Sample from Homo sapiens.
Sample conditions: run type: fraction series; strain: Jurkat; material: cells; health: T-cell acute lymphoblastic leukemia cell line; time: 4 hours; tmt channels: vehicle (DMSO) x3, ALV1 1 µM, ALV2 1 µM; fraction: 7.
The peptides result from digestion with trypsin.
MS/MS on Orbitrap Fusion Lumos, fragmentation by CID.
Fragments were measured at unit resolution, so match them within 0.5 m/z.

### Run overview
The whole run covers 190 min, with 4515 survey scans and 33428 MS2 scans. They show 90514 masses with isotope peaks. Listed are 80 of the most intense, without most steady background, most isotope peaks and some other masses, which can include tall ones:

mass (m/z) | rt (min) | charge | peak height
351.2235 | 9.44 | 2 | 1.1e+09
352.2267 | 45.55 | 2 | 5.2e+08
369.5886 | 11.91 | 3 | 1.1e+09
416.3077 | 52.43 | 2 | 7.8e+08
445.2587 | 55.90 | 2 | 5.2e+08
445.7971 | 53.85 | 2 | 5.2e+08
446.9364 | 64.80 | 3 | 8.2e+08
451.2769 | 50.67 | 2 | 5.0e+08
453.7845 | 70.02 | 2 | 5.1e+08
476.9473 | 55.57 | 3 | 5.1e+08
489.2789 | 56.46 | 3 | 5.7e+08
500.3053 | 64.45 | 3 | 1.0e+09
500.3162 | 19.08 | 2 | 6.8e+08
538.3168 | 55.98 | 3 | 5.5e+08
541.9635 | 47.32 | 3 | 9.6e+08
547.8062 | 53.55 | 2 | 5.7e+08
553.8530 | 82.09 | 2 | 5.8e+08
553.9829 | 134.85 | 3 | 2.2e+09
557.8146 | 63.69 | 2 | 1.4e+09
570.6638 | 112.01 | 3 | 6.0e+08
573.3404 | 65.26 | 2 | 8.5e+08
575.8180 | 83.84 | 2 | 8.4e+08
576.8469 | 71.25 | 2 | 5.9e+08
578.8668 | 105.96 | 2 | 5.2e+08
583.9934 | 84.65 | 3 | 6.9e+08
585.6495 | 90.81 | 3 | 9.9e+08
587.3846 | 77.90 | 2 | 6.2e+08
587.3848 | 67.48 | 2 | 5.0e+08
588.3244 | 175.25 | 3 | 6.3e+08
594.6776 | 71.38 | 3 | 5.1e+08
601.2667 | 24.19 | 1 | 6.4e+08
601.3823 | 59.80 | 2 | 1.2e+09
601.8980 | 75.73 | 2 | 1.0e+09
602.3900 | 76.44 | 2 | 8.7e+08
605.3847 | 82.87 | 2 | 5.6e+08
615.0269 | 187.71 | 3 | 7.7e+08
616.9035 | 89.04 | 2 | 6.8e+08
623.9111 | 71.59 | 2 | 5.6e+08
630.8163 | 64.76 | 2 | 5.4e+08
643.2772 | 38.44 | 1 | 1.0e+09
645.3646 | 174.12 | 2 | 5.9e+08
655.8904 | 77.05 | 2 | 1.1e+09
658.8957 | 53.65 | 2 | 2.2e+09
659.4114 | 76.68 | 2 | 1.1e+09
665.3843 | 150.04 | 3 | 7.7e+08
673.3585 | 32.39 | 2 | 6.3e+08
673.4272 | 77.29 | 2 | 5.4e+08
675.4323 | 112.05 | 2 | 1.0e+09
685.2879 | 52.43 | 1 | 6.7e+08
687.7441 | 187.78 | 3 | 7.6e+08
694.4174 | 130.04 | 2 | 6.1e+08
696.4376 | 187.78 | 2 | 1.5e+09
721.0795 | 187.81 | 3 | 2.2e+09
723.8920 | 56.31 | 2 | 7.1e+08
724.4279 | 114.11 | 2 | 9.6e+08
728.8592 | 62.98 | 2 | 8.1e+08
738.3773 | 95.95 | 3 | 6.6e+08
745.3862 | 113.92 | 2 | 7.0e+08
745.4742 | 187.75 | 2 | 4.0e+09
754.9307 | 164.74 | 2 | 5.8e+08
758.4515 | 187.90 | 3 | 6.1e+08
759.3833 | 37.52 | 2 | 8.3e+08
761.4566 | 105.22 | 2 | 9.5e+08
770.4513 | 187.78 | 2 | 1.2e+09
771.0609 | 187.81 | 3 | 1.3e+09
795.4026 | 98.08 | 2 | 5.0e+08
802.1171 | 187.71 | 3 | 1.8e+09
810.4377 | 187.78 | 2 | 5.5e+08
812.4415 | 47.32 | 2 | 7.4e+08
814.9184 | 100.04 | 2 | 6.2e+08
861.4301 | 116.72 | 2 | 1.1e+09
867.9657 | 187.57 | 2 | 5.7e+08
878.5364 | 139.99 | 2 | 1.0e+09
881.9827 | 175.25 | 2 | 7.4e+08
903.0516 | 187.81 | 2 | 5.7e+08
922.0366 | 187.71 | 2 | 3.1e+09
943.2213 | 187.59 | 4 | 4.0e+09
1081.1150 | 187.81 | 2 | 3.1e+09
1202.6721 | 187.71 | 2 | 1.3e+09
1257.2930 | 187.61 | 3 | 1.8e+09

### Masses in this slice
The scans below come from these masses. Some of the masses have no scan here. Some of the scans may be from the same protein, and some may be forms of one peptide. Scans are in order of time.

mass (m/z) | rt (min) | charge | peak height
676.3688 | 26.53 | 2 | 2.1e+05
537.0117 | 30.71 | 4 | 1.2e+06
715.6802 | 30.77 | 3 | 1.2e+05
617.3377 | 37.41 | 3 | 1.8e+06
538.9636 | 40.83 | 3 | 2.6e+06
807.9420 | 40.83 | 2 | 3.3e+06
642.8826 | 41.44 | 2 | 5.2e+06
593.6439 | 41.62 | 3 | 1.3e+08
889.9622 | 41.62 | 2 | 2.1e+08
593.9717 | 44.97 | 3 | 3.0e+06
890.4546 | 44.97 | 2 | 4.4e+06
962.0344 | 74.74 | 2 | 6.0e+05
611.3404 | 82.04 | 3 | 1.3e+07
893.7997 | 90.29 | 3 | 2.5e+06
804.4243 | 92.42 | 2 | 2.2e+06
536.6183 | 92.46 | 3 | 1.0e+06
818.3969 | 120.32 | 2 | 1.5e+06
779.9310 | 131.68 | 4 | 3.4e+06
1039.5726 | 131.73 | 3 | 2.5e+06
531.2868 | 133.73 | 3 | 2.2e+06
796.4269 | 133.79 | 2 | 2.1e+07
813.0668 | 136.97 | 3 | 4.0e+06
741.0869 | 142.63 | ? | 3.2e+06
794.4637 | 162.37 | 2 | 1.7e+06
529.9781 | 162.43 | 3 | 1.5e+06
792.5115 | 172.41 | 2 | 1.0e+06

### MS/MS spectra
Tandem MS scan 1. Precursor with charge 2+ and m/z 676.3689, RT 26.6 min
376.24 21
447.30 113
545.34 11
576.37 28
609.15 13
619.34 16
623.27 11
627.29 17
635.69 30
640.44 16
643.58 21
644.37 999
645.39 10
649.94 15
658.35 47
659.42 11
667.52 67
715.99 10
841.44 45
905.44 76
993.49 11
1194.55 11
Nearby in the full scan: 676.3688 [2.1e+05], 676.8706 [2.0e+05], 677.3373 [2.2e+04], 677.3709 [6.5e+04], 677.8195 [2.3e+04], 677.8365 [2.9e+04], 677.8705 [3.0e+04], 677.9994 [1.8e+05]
Rank 1: [TMT6plex]-ENM[Oxidation]LGDAK[TMT6plex] (confident)
Protein: Protein kinase C theta type (PRKCQ, Q04759)
Assignments: y1 = 376.24; y2 = 447.30; precursor-H2O^2 = 667.52; b6 = 905.44

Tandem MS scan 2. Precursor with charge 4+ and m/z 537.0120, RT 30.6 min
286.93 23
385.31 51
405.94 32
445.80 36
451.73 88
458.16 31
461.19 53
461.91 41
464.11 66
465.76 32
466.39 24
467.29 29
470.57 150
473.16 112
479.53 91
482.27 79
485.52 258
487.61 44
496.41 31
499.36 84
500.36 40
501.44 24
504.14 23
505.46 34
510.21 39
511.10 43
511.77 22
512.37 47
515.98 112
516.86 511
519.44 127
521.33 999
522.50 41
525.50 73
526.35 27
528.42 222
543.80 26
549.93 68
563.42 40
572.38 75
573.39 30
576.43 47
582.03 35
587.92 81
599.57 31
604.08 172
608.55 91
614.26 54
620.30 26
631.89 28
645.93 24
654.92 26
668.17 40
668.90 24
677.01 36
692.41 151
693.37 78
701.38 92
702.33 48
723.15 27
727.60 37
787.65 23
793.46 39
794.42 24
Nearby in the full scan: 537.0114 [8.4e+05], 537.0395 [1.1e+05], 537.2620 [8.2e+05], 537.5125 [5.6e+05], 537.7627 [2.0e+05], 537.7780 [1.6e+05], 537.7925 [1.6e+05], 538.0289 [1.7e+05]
Rank 1: [TMT6plex]-YGLETHM[Oxidation]ETHSDNPLR (confident)
Protein: Ras-responsive element-binding protein 1 (RREB1, Q92766)
Assignments: y3 = 385.31; y11^3 = 451.73; y8^2 = 470.57; y12^3 = 485.52; y4 = 499.36; y13^3 = 528.42; b3 = 563.42; b13^3 = 587.92; b8^2 = 604.08; y10^2 = 608.55; b4 = 692.41; b4 M+1 = 693.37; y6 = 701.38; y6 M+1 = 702.33; b5 = 793.46; b5 M+1 = 794.42

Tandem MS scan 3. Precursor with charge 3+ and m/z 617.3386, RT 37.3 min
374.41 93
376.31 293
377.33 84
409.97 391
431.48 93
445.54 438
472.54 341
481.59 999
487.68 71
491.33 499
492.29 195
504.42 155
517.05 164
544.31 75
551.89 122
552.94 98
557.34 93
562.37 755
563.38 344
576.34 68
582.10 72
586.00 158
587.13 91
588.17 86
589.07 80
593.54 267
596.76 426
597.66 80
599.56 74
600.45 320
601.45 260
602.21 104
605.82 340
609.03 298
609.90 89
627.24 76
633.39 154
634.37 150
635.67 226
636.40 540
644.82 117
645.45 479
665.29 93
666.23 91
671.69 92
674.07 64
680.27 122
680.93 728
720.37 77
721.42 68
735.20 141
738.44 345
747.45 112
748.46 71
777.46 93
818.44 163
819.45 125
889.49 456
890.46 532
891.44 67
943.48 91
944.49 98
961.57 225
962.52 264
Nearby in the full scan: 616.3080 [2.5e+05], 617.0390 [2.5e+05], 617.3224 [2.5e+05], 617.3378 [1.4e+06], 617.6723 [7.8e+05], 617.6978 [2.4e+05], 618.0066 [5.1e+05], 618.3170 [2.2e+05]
Rank 1: RSGVAYIAAPSGSAADK[TMT6plex] (confident)
Protein: Bifunctional purine biosynthesis protein ATIC (ATIC, P31939)
Assignments: b7^2 = 374.41; y1 = 376.31; y1 M+1 = 377.33; b8^2 = 409.97; b9^2 = 445.54; y8^2 = 481.59; y2 = 491.33; y2 M+1 = 492.29; y9^2 = 517.05; y3-H2O = 544.31; y3 = 562.37; y3 M+1 = 563.38; y11^2 = 609.03; y4 = 633.39; b14^2 = 644.82; y5 = 720.37; b7 = 747.45; b7 M+1 = 748.46; y6 = 777.46; b8 = 818.44; b9 = 889.49; y8-NH3 = 944.49; y8 = 961.57

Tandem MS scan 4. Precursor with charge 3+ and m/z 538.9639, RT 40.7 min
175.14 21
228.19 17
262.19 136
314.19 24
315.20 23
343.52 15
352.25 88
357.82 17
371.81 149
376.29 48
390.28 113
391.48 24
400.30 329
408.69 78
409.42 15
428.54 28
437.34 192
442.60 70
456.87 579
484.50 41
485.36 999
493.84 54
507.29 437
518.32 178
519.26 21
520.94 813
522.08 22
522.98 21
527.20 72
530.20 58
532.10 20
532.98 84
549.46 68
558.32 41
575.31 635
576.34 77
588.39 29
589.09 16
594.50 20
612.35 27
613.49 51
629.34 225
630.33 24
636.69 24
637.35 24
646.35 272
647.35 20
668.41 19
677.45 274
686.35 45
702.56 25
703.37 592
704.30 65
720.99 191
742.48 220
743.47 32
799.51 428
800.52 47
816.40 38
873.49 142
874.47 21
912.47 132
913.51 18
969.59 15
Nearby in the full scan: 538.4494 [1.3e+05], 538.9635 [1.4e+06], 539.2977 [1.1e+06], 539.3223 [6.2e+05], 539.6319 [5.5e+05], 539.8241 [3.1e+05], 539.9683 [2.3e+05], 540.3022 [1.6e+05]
Rank 1: [TMT6plex]-N[Deamidated]GQVIGIGAGQQSR (probable)
Protein: Bifunctional purine biosynthesis protein ATIC (ATIC, P31939)
Assignments: y1 = 175.14; y2 = 262.19; y7^2 = 352.25; b5^2 = 371.81; y3 = 390.28; y8^2 = 408.69; y9^2 = 437.34; b7^2 = 456.87; b8^2 = 485.36; y10^2 = 493.84; y4 = 518.32; y4 M+1 = 519.26; b9^2 = 520.94; b3 = 530.20; precursor-H2O^3 = 532.98; b10^2 = 549.46; y5-NH3 = 558.32; y5 = 575.31; y5 M+1 = 576.34; b4-NH3 = 612.35; b11^2 = 613.49; b4 = 629.34; b4 M+1 = 630.33; y6 = 646.35; y6 M+1 = 647.35; b12^2 = 677.45; y7-NH3 = 686.35; y7 = 703.37; y7 M+1 = 704.30; b13^2 = 720.99; b5 = 742.48; b5 M+1 = 743.47; b6 = 799.51; b6 M+1 = 800.52; y8 = 816.40; y9 = 873.49; y9 M+1 = 874.47; b7 = 912.47; b7 M+1 = 913.51; b8 = 969.59

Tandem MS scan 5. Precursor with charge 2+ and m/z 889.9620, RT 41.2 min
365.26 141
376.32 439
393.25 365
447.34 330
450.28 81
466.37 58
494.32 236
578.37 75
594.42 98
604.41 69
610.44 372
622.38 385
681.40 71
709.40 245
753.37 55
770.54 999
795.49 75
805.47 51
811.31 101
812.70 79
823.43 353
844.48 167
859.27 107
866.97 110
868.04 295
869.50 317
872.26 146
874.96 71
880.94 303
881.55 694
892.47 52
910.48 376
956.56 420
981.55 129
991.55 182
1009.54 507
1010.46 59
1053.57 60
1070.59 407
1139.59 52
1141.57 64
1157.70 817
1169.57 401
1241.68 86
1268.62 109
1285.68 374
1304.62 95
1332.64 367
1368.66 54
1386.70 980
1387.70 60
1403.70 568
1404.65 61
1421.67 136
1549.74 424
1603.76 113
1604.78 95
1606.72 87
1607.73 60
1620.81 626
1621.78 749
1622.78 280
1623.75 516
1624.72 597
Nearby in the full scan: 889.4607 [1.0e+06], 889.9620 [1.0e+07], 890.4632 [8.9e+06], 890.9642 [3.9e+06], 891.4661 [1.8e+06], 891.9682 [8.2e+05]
Rank 1: [TMT6plex]-YTQSNSVC[Carbamidomethyl]YAK[TMT6plex] (confident)
Protein: Bifunctional purine biosynthesis protein ATIC (ATIC, P31939)
Assignments: a1 = 365.26; y1 = 376.32; b1 = 393.25; y2 = 447.34; a2 = 466.37; b2 = 494.32; a3 = 594.42; b3-H2O = 604.41; y3 = 610.44; b3 = 622.38; a4 = 681.40; b4 = 709.40; y4-NH3 = 753.37; y4 = 770.54; a5 = 795.49; b5-H2O = 805.47; b5 = 823.43; y5 = 869.50; precursor-H2O^2 = 880.94; b6-H2O = 892.47; b6 = 910.48; y6 = 956.56; a7 = 981.55; b7-H2O = 991.55; b7 = 1009.54; b7 M+1 = 1010.46; y7-NH3 = 1053.57; y7 = 1070.59; y8-H2O = 1139.59; a8 = 1141.57; y8 = 1157.70; b8 = 1169.57; y9-NH3 = 1268.62; y9 = 1285.68; a9 = 1304.62; b9 = 1332.64; y10-H2O = 1368.66; y10 = 1386.70; y10 M+1 = 1387.70; b10 = 1403.70; b10 M+1 = 1404.65

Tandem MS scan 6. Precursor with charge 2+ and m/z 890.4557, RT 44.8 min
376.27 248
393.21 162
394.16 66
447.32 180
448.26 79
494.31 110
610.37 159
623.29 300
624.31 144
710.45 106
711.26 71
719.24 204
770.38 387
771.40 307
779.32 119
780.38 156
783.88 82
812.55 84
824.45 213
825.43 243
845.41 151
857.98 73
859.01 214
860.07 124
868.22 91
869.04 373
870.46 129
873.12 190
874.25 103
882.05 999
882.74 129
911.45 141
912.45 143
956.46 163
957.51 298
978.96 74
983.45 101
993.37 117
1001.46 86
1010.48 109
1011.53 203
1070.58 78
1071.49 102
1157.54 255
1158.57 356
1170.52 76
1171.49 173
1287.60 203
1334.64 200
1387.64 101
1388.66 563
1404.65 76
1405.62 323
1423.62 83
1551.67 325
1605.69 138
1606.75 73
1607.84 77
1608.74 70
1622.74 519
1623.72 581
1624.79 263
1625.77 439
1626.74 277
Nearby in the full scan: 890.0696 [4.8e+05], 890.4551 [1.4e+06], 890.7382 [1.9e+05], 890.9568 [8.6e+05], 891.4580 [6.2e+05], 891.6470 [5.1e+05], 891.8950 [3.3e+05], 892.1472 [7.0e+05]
Against scan 5, the neutral mass is about 0.99 Da heavier. Recurring here: scan 5's b2, y1, y2, y3, y4, y6, y7 and y8.
Rank 1: [TMT6plex]-YTQ[Deamidated]SNSVC[Carbamidomethyl]YAK[TMT6plex] (probable)
Protein: Bifunctional purine biosynthesis protein ATIC (ATIC, P31939)
Assignments: y1 = 376.27; b1 = 393.21; y2 = 447.32; b2 = 494.31; y3 = 610.37; b3 = 623.29; b3 M+1 = 624.31; b4 = 710.45; y4 = 770.38; b5 = 824.45; b6 = 911.45; y6 = 956.46; b7-NH3 = 993.37; b7 = 1010.48; y7 = 1070.58; y8 = 1157.54; b8 = 1170.52; y10 = 1387.64; b10 = 1404.65

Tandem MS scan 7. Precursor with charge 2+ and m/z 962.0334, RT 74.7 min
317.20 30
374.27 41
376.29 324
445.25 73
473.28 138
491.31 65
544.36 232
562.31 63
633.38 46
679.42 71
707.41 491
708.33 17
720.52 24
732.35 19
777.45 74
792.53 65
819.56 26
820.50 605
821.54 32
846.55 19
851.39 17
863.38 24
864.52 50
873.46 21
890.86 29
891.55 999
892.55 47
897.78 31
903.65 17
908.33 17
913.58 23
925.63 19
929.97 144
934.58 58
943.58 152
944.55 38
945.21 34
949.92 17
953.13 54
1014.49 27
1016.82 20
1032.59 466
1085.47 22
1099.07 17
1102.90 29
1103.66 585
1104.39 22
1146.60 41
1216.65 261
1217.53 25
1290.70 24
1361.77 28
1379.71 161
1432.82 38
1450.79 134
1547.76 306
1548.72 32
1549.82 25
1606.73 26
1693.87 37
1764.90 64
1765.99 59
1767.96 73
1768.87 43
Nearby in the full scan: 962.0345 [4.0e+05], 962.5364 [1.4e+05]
Against scan 3, the neutral mass is about 73.06 Da heavier. Shared peaks include that scan's y1, y2, y3, y4, y5 and y6. Moved by the same mass: that scan's b7 to 820.50 (b6 here), b8 to 891.55 (b7 here).
Rank 1: [TMT6plex]-SGVAYIAAPSGSAADK[TMT6plex] (confident)
Protein: Bifunctional purine biosynthesis protein ATIC (ATIC, P31939)
Assignments: b1 = 317.20; b2 = 374.27; y1 = 376.29; a3 = 445.25; b3 = 473.28; y2 = 491.31; b4 = 544.36; y3 = 562.31; y4 = 633.38; a5 = 679.42; b5 = 707.41; b5 M+1 = 708.33; y5 = 720.52; y6 = 777.45; a6 = 792.53; b6 = 820.50; b6 M+1 = 821.54; y7-H2O = 846.55; y7 = 864.52; b7-H2O = 873.46; b7 = 891.55; b7 M+1 = 892.55; a8 = 934.58; y8-H2O = 943.58; precursor-H2O^2 = 953.13; y9-H2O = 1014.49; y9 = 1032.59; y10 = 1103.66; b10 = 1146.60; y11 = 1216.65; y11 M+1 = 1217.53; b12 = 1290.70; y12 = 1379.71; y13 = 1450.79; b15 = 1547.76; b15 M+1 = 1548.72

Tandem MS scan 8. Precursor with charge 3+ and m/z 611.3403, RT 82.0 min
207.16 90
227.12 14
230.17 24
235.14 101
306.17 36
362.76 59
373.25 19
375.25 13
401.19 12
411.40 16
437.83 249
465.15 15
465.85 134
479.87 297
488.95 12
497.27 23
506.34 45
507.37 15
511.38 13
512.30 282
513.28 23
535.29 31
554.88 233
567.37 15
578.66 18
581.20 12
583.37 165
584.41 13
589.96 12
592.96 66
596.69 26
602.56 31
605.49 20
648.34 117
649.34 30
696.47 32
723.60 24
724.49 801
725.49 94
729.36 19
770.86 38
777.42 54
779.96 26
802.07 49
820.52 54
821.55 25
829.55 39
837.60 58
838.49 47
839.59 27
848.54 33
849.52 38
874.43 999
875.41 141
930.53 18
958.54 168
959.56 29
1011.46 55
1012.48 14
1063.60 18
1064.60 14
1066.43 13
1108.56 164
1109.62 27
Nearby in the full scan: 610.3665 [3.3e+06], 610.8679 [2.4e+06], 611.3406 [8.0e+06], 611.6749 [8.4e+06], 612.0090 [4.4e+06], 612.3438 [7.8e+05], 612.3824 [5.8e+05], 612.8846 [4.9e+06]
Rank 1: [TMT6plex]-PGQVLPHPELC[Carbamidomethyl]TVR (confident)
Protein: Protein-lysine N-trimethyltransferase SMYD5 (SMYD5, Q6GMV2)
Assignments: y7^2 = 437.83; b7^2 = 479.87; y8^2 = 506.34; b3 = 512.30; b3 M+1 = 513.28; y4 = 535.29; y9^2 = 554.88; a4 = 583.37; b9^2 = 592.96; y5 = 648.34; a5 = 696.47; b5 = 724.49; b5 M+1 = 725.49; b12-H2O^2 = 770.86; y6 = 777.42; b12^2 = 779.96; b13-H2O^2 = 820.52; b13^2 = 829.55; y7 = 874.43; y7 M+1 = 875.41; b7 = 958.54; b7 M+1 = 959.56; y8 = 1011.46; y8 M+1 = 1012.48; y9 = 1108.56; y9 M+1 = 1109.62

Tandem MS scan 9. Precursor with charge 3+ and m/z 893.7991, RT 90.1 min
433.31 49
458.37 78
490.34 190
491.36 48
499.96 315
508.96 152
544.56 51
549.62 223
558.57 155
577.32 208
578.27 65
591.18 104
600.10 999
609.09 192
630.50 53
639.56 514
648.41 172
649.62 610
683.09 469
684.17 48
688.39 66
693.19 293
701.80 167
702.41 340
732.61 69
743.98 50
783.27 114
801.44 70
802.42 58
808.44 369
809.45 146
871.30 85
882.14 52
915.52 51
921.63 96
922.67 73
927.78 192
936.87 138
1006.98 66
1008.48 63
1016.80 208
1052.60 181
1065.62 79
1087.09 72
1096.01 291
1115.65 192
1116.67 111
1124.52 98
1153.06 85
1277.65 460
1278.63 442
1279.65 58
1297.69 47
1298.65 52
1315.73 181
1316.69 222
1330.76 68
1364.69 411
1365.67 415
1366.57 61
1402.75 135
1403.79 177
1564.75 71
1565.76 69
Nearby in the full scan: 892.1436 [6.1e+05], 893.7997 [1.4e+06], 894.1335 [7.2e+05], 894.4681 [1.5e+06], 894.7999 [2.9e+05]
Rank 1: [TMT6plex]-HTGYLNTVTVSPDGSLC[Carbamidomethyl]ASGGK[TMT6plex] (confident)
Protein: Small ribosomal subunit protein RACK1 (RACK1, P63244)
Assignments: y2 = 433.31; b6^2 = 458.37; y3 = 490.34; y3 M+1 = 491.36; b7^2 = 508.96; b8^2 = 558.57; y4 = 577.32; y4 M+1 = 578.27; b9^2 = 609.09; y11^2 = 639.56; y5 = 648.41; y12^2 = 683.09; b4 = 688.39; b11^2 = 701.80; y13^2 = 732.61; y14^2 = 783.27; b5 = 801.44; y6 = 808.44; y6 M+1 = 809.45; b6 = 915.52; y7 = 921.63; b16-H2O^2 = 927.78; b16^2 = 936.87; y8 = 1008.48; b17^2 = 1016.80; y9 = 1065.62; b19^2 = 1096.01; b8 = 1115.65; b8 M+1 = 1116.67; b20^2 = 1124.52; y11 = 1277.65; y11 M+1 = 1278.63; b10-H2O = 1297.69; b10-NH3 = 1298.65; b10 = 1315.73; y12 = 1364.69; y12 M+1 = 1365.67; b11 = 1402.75; y14 = 1564.75; y14 M+1 = 1565.76

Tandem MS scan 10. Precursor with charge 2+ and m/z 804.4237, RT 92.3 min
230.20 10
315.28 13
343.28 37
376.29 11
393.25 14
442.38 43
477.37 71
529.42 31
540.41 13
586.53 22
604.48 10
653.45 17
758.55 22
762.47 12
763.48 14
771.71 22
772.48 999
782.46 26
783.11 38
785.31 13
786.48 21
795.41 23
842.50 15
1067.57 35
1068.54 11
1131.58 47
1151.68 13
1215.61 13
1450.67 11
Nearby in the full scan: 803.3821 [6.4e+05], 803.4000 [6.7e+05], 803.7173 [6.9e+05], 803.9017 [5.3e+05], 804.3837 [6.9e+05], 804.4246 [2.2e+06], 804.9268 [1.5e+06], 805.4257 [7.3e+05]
Rank 1: [TMT6plex]-YFLEM[Oxidation]SDTK[TMT6plex] (probable)
Protein: Protein kinase C theta type (PRKCQ, Q04759)
Assignments: y1 = 376.29; b1 = 393.25; y2 = 477.37; b3 = 653.45; b4 = 782.46; precursor-H2O^2 = 795.41; b7 = 1131.58

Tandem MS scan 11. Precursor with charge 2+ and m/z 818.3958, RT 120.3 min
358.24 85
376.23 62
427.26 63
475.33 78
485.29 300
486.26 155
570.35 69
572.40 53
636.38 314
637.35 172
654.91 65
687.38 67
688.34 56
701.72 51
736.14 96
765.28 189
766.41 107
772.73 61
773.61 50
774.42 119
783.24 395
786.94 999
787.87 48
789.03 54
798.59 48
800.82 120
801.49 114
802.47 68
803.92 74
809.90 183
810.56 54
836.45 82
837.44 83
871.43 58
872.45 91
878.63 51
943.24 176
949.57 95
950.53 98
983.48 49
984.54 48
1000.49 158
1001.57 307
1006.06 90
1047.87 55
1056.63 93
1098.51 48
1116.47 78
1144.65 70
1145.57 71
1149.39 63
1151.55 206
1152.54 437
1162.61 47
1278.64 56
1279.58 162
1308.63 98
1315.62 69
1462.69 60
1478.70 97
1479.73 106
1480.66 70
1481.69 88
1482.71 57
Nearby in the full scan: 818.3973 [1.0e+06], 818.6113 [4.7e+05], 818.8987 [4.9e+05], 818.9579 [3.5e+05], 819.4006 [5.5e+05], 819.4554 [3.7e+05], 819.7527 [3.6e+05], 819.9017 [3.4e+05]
Rank 1: [TMT6plex]-QYDEAISDYFR (confident)
Protein: Bifunctional purine biosynthesis protein ATIC (ATIC, P31939)
Assignments: b1 = 358.24; y7-H2O^2 = 427.26; y3 = 485.29; b3 = 636.38; b3 M+1 = 637.35; y5 = 687.38; b4 = 765.28; b4 M+1 = 766.41; b5 = 836.45; y7 = 871.43; b6 = 949.57; y8-NH3 = 983.48; y8 = 1000.49; y9-NH3 = 1098.51; b8 = 1151.55; y10 = 1278.64

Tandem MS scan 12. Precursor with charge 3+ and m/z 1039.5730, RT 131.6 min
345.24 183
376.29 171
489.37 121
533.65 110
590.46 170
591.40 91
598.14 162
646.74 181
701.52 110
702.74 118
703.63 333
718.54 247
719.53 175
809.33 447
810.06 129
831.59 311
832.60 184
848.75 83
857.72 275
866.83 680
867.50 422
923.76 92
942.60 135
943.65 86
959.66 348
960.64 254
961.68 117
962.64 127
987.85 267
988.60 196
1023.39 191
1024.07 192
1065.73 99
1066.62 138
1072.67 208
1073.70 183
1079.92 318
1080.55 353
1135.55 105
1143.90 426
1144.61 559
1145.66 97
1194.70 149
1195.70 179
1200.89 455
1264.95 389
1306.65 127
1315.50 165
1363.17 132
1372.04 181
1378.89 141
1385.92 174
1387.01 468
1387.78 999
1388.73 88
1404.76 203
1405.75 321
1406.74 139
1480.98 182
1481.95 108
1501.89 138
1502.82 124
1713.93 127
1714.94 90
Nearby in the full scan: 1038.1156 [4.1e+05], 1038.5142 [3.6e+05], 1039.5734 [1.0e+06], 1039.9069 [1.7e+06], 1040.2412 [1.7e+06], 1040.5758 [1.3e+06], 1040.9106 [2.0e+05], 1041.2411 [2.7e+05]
Rank 1: [TMT6plex]-DVRPAPAEEPLPDDNQAIQLQTLK[TMT6plex] (confident)
Protein: Ras-responsive element-binding protein 1 (RREB1, Q92766)
Assignments: b1 = 345.24; y1 = 376.29; y2 = 489.37; y3 = 590.46; b9^2 = 598.14; y4-NH3 = 701.52; y4 = 718.54; b13^2 = 809.33; y5 = 831.59; y5 M+1 = 832.60; b14^2 = 866.83; b15^2 = 923.76; y6-NH3 = 942.60; y6-NH3 M+1 = 943.65; y6 = 959.66; y6 M+1 = 960.64; b16^2 = 987.85; b17^2 = 1023.39; b8 = 1065.73; y7 = 1072.67; b18^2 = 1079.92; y8 or b19^2 = 1143.90; b9 = 1194.70; y10 = 1385.92; y23^2 = 1387.01; b11-NH3 = 1387.78; b11-NH3 M+1 = 1388.73; b11 = 1404.76; b12 = 1501.89; b12 M+1 = 1502.82; b14-H2O = 1713.93; b14-H2O M+1 = 1714.94

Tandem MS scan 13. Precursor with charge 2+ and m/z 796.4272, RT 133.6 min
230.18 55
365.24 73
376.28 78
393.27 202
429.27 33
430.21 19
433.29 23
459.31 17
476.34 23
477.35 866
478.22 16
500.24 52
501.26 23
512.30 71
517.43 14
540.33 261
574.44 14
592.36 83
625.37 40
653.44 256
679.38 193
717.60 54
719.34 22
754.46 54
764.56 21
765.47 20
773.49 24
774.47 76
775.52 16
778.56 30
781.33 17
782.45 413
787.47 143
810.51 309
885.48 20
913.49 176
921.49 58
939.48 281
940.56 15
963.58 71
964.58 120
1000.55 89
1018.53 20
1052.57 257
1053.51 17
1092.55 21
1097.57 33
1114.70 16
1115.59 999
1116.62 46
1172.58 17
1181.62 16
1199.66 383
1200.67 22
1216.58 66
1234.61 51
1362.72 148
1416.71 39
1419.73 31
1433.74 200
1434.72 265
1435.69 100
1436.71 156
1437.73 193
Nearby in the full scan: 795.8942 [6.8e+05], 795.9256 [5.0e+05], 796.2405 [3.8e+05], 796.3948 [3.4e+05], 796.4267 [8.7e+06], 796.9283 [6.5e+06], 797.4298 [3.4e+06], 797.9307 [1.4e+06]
Relative to scan 10, the neutral mass is about 15.99 Da lighter. Shared peaks include that scan's b1, b3, b4, y1 and y2. Moved by the same mass: scan 10's b7 to 1115.59.
Rank 1: [TMT6plex]-YFLEMSDTK[TMT6plex] (confident)
Protein: Protein kinase C theta type (PRKCQ, Q04759)
Assignments: a1 = 365.24; y1 = 376.28; b1 = 393.27; y2-H2O = 459.31; y2 = 477.35; y2 M+1 = 478.22; a2 = 512.30; b2 = 540.33; y3 = 592.36; a3 = 625.37; b3 = 653.44; y4 = 679.38; a4 = 754.46; b4-H2O = 764.56; b4 = 782.45; precursor-H2O^2 = 787.47; y5 = 810.51; a5 = 885.48; b5 = 913.49; y6-H2O = 921.49; y6 = 939.48; y6 M+1 = 940.56; b6 = 1000.55; y7 = 1052.57; y7 M+1 = 1053.51; b7-H2O = 1097.57; b7 = 1115.59; b7 M+1 = 1116.62; y8-H2O = 1181.62; y8 = 1199.66; y8 M+1 = 1200.67; b8 = 1216.58

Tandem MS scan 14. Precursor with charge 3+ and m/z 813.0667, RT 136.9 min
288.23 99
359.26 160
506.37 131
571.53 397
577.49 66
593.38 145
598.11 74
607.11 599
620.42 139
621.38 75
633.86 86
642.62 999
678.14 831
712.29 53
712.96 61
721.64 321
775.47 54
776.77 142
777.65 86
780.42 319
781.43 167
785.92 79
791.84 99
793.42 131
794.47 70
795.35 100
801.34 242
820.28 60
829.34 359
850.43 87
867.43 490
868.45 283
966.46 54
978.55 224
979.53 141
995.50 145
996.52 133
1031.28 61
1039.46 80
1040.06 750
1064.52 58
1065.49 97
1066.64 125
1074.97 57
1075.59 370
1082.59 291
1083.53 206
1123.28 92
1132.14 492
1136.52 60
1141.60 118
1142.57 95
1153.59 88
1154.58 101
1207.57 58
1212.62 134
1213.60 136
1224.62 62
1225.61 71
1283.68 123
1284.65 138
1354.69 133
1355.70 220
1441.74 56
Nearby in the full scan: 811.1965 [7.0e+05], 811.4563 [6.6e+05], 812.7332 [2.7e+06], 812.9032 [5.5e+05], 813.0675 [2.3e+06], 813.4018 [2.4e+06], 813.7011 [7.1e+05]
Rank 1: unidentified

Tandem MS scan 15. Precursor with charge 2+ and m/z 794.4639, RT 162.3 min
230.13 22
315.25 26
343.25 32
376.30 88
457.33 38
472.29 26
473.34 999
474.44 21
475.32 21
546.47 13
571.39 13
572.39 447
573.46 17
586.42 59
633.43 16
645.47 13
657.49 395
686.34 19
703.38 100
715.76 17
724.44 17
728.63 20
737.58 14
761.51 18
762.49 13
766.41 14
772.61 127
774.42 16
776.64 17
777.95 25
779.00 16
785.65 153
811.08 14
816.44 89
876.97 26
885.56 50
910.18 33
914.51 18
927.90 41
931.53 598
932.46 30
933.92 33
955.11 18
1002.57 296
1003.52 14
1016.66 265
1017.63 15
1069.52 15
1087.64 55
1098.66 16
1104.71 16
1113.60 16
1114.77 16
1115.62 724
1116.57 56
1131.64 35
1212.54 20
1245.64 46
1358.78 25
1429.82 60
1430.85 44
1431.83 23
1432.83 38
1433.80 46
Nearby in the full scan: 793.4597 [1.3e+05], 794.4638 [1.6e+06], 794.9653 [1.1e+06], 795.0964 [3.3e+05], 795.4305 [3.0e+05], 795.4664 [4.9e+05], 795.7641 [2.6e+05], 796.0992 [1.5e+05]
Rank 1: [TMT6plex]-LNDMIDAIPK[TMT6plex] (confident)
Protein: Gametogenetin-binding protein 2 (GGNBP2, Q9H3C7)
Assignments: a1 = 315.25; b1 = 343.25; y1 = 376.30; b2 = 457.33; y2 = 473.34; y2 M+1 = 474.44; b3 = 572.39; b3 M+1 = 573.46; y3 = 586.42; y4 = 657.49; b4-NH3 = 686.34; b4 = 703.38; y5 = 772.61; precursor-H2O^2 = 785.65; b5 = 816.44; y6 = 885.56; b6 = 931.53; b6 M+1 = 932.46; b7 = 1002.57; b7 M+1 = 1003.52; y7 = 1016.66; y7 M+1 = 1017.63; a8 = 1087.64; b8 = 1115.62; b8 M+1 = 1116.57; y8 = 1131.64; y9 = 1245.64

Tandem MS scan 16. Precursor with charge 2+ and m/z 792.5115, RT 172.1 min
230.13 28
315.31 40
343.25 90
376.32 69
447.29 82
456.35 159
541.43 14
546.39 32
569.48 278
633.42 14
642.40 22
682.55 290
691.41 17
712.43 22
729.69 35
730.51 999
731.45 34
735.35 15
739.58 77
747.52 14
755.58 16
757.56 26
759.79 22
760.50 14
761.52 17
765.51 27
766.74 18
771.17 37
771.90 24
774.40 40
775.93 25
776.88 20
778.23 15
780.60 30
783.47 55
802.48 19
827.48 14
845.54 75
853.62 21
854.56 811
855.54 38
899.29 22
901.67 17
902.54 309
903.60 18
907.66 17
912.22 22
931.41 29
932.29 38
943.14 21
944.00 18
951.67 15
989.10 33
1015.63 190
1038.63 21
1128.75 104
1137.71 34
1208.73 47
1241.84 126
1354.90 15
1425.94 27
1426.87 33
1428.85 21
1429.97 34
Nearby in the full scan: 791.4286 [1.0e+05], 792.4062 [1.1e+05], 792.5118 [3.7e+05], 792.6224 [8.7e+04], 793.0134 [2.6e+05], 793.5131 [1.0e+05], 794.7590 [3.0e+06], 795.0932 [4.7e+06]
Rank 1: [TMT6plex]-ILLIGDPSVAK[TMT6plex] (confident)
Protein: DNA replication licensing factor MCM3 (MCM3, P25205)
Assignments: a1 = 315.31; b1 = 343.25; y1 = 376.32; y2 = 447.29; b2 = 456.35; a3 = 541.43; y3 = 546.39; b3 = 569.48; y4 = 633.42; b4 = 682.55; y5-H2O = 712.43; y5 = 730.51; y5 M+1 = 731.45; b5 = 739.58; precursor-H2O^2 = 783.47; y6-H2O = 827.48; y6 = 845.54; b6 = 854.56; b6 M+1 = 855.54; y7 = 902.54; y7 M+1 = 903.60; b7 = 951.67; y8 = 1015.63; b8 = 1038.63; y9 = 1128.75; b9 = 1137.71; b10 = 1208.73; y10 = 1241.84

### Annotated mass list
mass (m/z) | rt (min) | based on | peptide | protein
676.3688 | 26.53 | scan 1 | [TMT6plex]-ENM[Oxidation]LGDAK[TMT6plex] | PRKCQ
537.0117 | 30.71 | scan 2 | [TMT6plex]-YGLETHM[Oxidation]ETHSDNPLR | RREB1
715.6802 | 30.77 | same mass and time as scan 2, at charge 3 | [TMT6plex]-YGLETHM[Oxidation]ETHSDNPLR | RREB1
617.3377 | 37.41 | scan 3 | RSGVAYIAAPSGSAADK[TMT6plex] | ATIC
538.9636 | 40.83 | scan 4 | [TMT6plex]-N[Deamidated]GQVIGIGAGQQSR | ATIC
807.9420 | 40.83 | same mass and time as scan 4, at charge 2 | [TMT6plex]-N[Deamidated]GQVIGIGAGQQSR | ATIC
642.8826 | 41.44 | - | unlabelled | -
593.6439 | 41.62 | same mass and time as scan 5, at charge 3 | [TMT6plex]-YTQSNSVC[Carbamidomethyl]YAK[TMT6plex] | ATIC
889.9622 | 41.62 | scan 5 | [TMT6plex]-YTQSNSVC[Carbamidomethyl]YAK[TMT6plex] | ATIC
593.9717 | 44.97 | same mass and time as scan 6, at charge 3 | [TMT6plex]-YTQ[Deamidated]SNSVC[Carbamidomethyl]YAK[TMT6plex] | ATIC
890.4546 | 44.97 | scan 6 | [TMT6plex]-YTQ[Deamidated]SNSVC[Carbamidomethyl]YAK[TMT6plex] | ATIC
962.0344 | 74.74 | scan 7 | [TMT6plex]-SGVAYIAAPSGSAADK[TMT6plex] | ATIC
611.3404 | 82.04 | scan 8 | [TMT6plex]-PGQVLPHPELC[Carbamidomethyl]TVR | SMYD5
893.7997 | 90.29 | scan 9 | [TMT6plex]-HTGYLNTVTVSPDGSLC[Carbamidomethyl]ASGGK[TMT6plex] | RACK1
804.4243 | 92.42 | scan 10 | [TMT6plex]-YFLEM[Oxidation]SDTK[TMT6plex] | PRKCQ
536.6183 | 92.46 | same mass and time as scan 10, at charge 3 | [TMT6plex]-YFLEM[Oxidation]SDTK[TMT6plex] | PRKCQ
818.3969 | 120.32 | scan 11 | [TMT6plex]-QYDEAISDYFR | ATIC
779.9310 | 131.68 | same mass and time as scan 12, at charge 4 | [TMT6plex]-DVRPAPAEEPLPDDNQAIQLQTLK[TMT6plex] | RREB1
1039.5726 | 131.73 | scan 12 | [TMT6plex]-DVRPAPAEEPLPDDNQAIQLQTLK[TMT6plex] | RREB1
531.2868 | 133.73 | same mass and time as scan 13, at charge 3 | [TMT6plex]-YFLEMSDTK[TMT6plex] | PRKCQ
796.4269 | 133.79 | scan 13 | [TMT6plex]-YFLEMSDTK[TMT6plex] | PRKCQ
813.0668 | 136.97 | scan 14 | unlabelled | -
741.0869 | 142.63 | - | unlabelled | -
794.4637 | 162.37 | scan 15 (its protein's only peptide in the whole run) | [TMT6plex]-LNDMIDAIPK[TMT6plex] | GGNBP2 (rests on one peptide)
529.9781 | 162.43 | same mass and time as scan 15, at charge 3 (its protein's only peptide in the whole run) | [TMT6plex]-LNDMIDAIPK[TMT6plex] | GGNBP2 (rests on one peptide)
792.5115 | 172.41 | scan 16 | [TMT6plex]-ILLIGDPSVAK[TMT6plex] | MCM3

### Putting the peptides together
- Scans 1, 10 and 13: 2 peptides of Protein kinase C theta type (PRKCQ, Q04759). These scans cover residues 121-129 and 528-535 of its 706 residues.
- Scans 2 and 12: 2 peptides of Ras-responsive element-binding protein 1 (RREB1, Q92766). These scans cover residues 221-236 and 374-397 of its 1687 residues.
- Scans 3, 4, 5, 6, 7 and 11: 5 peptides of Bifunctional purine biosynthesis protein ATIC (ATIC, P31939). These scans cover residues 184-194, 427-451 and 553-569 of its 592 residues.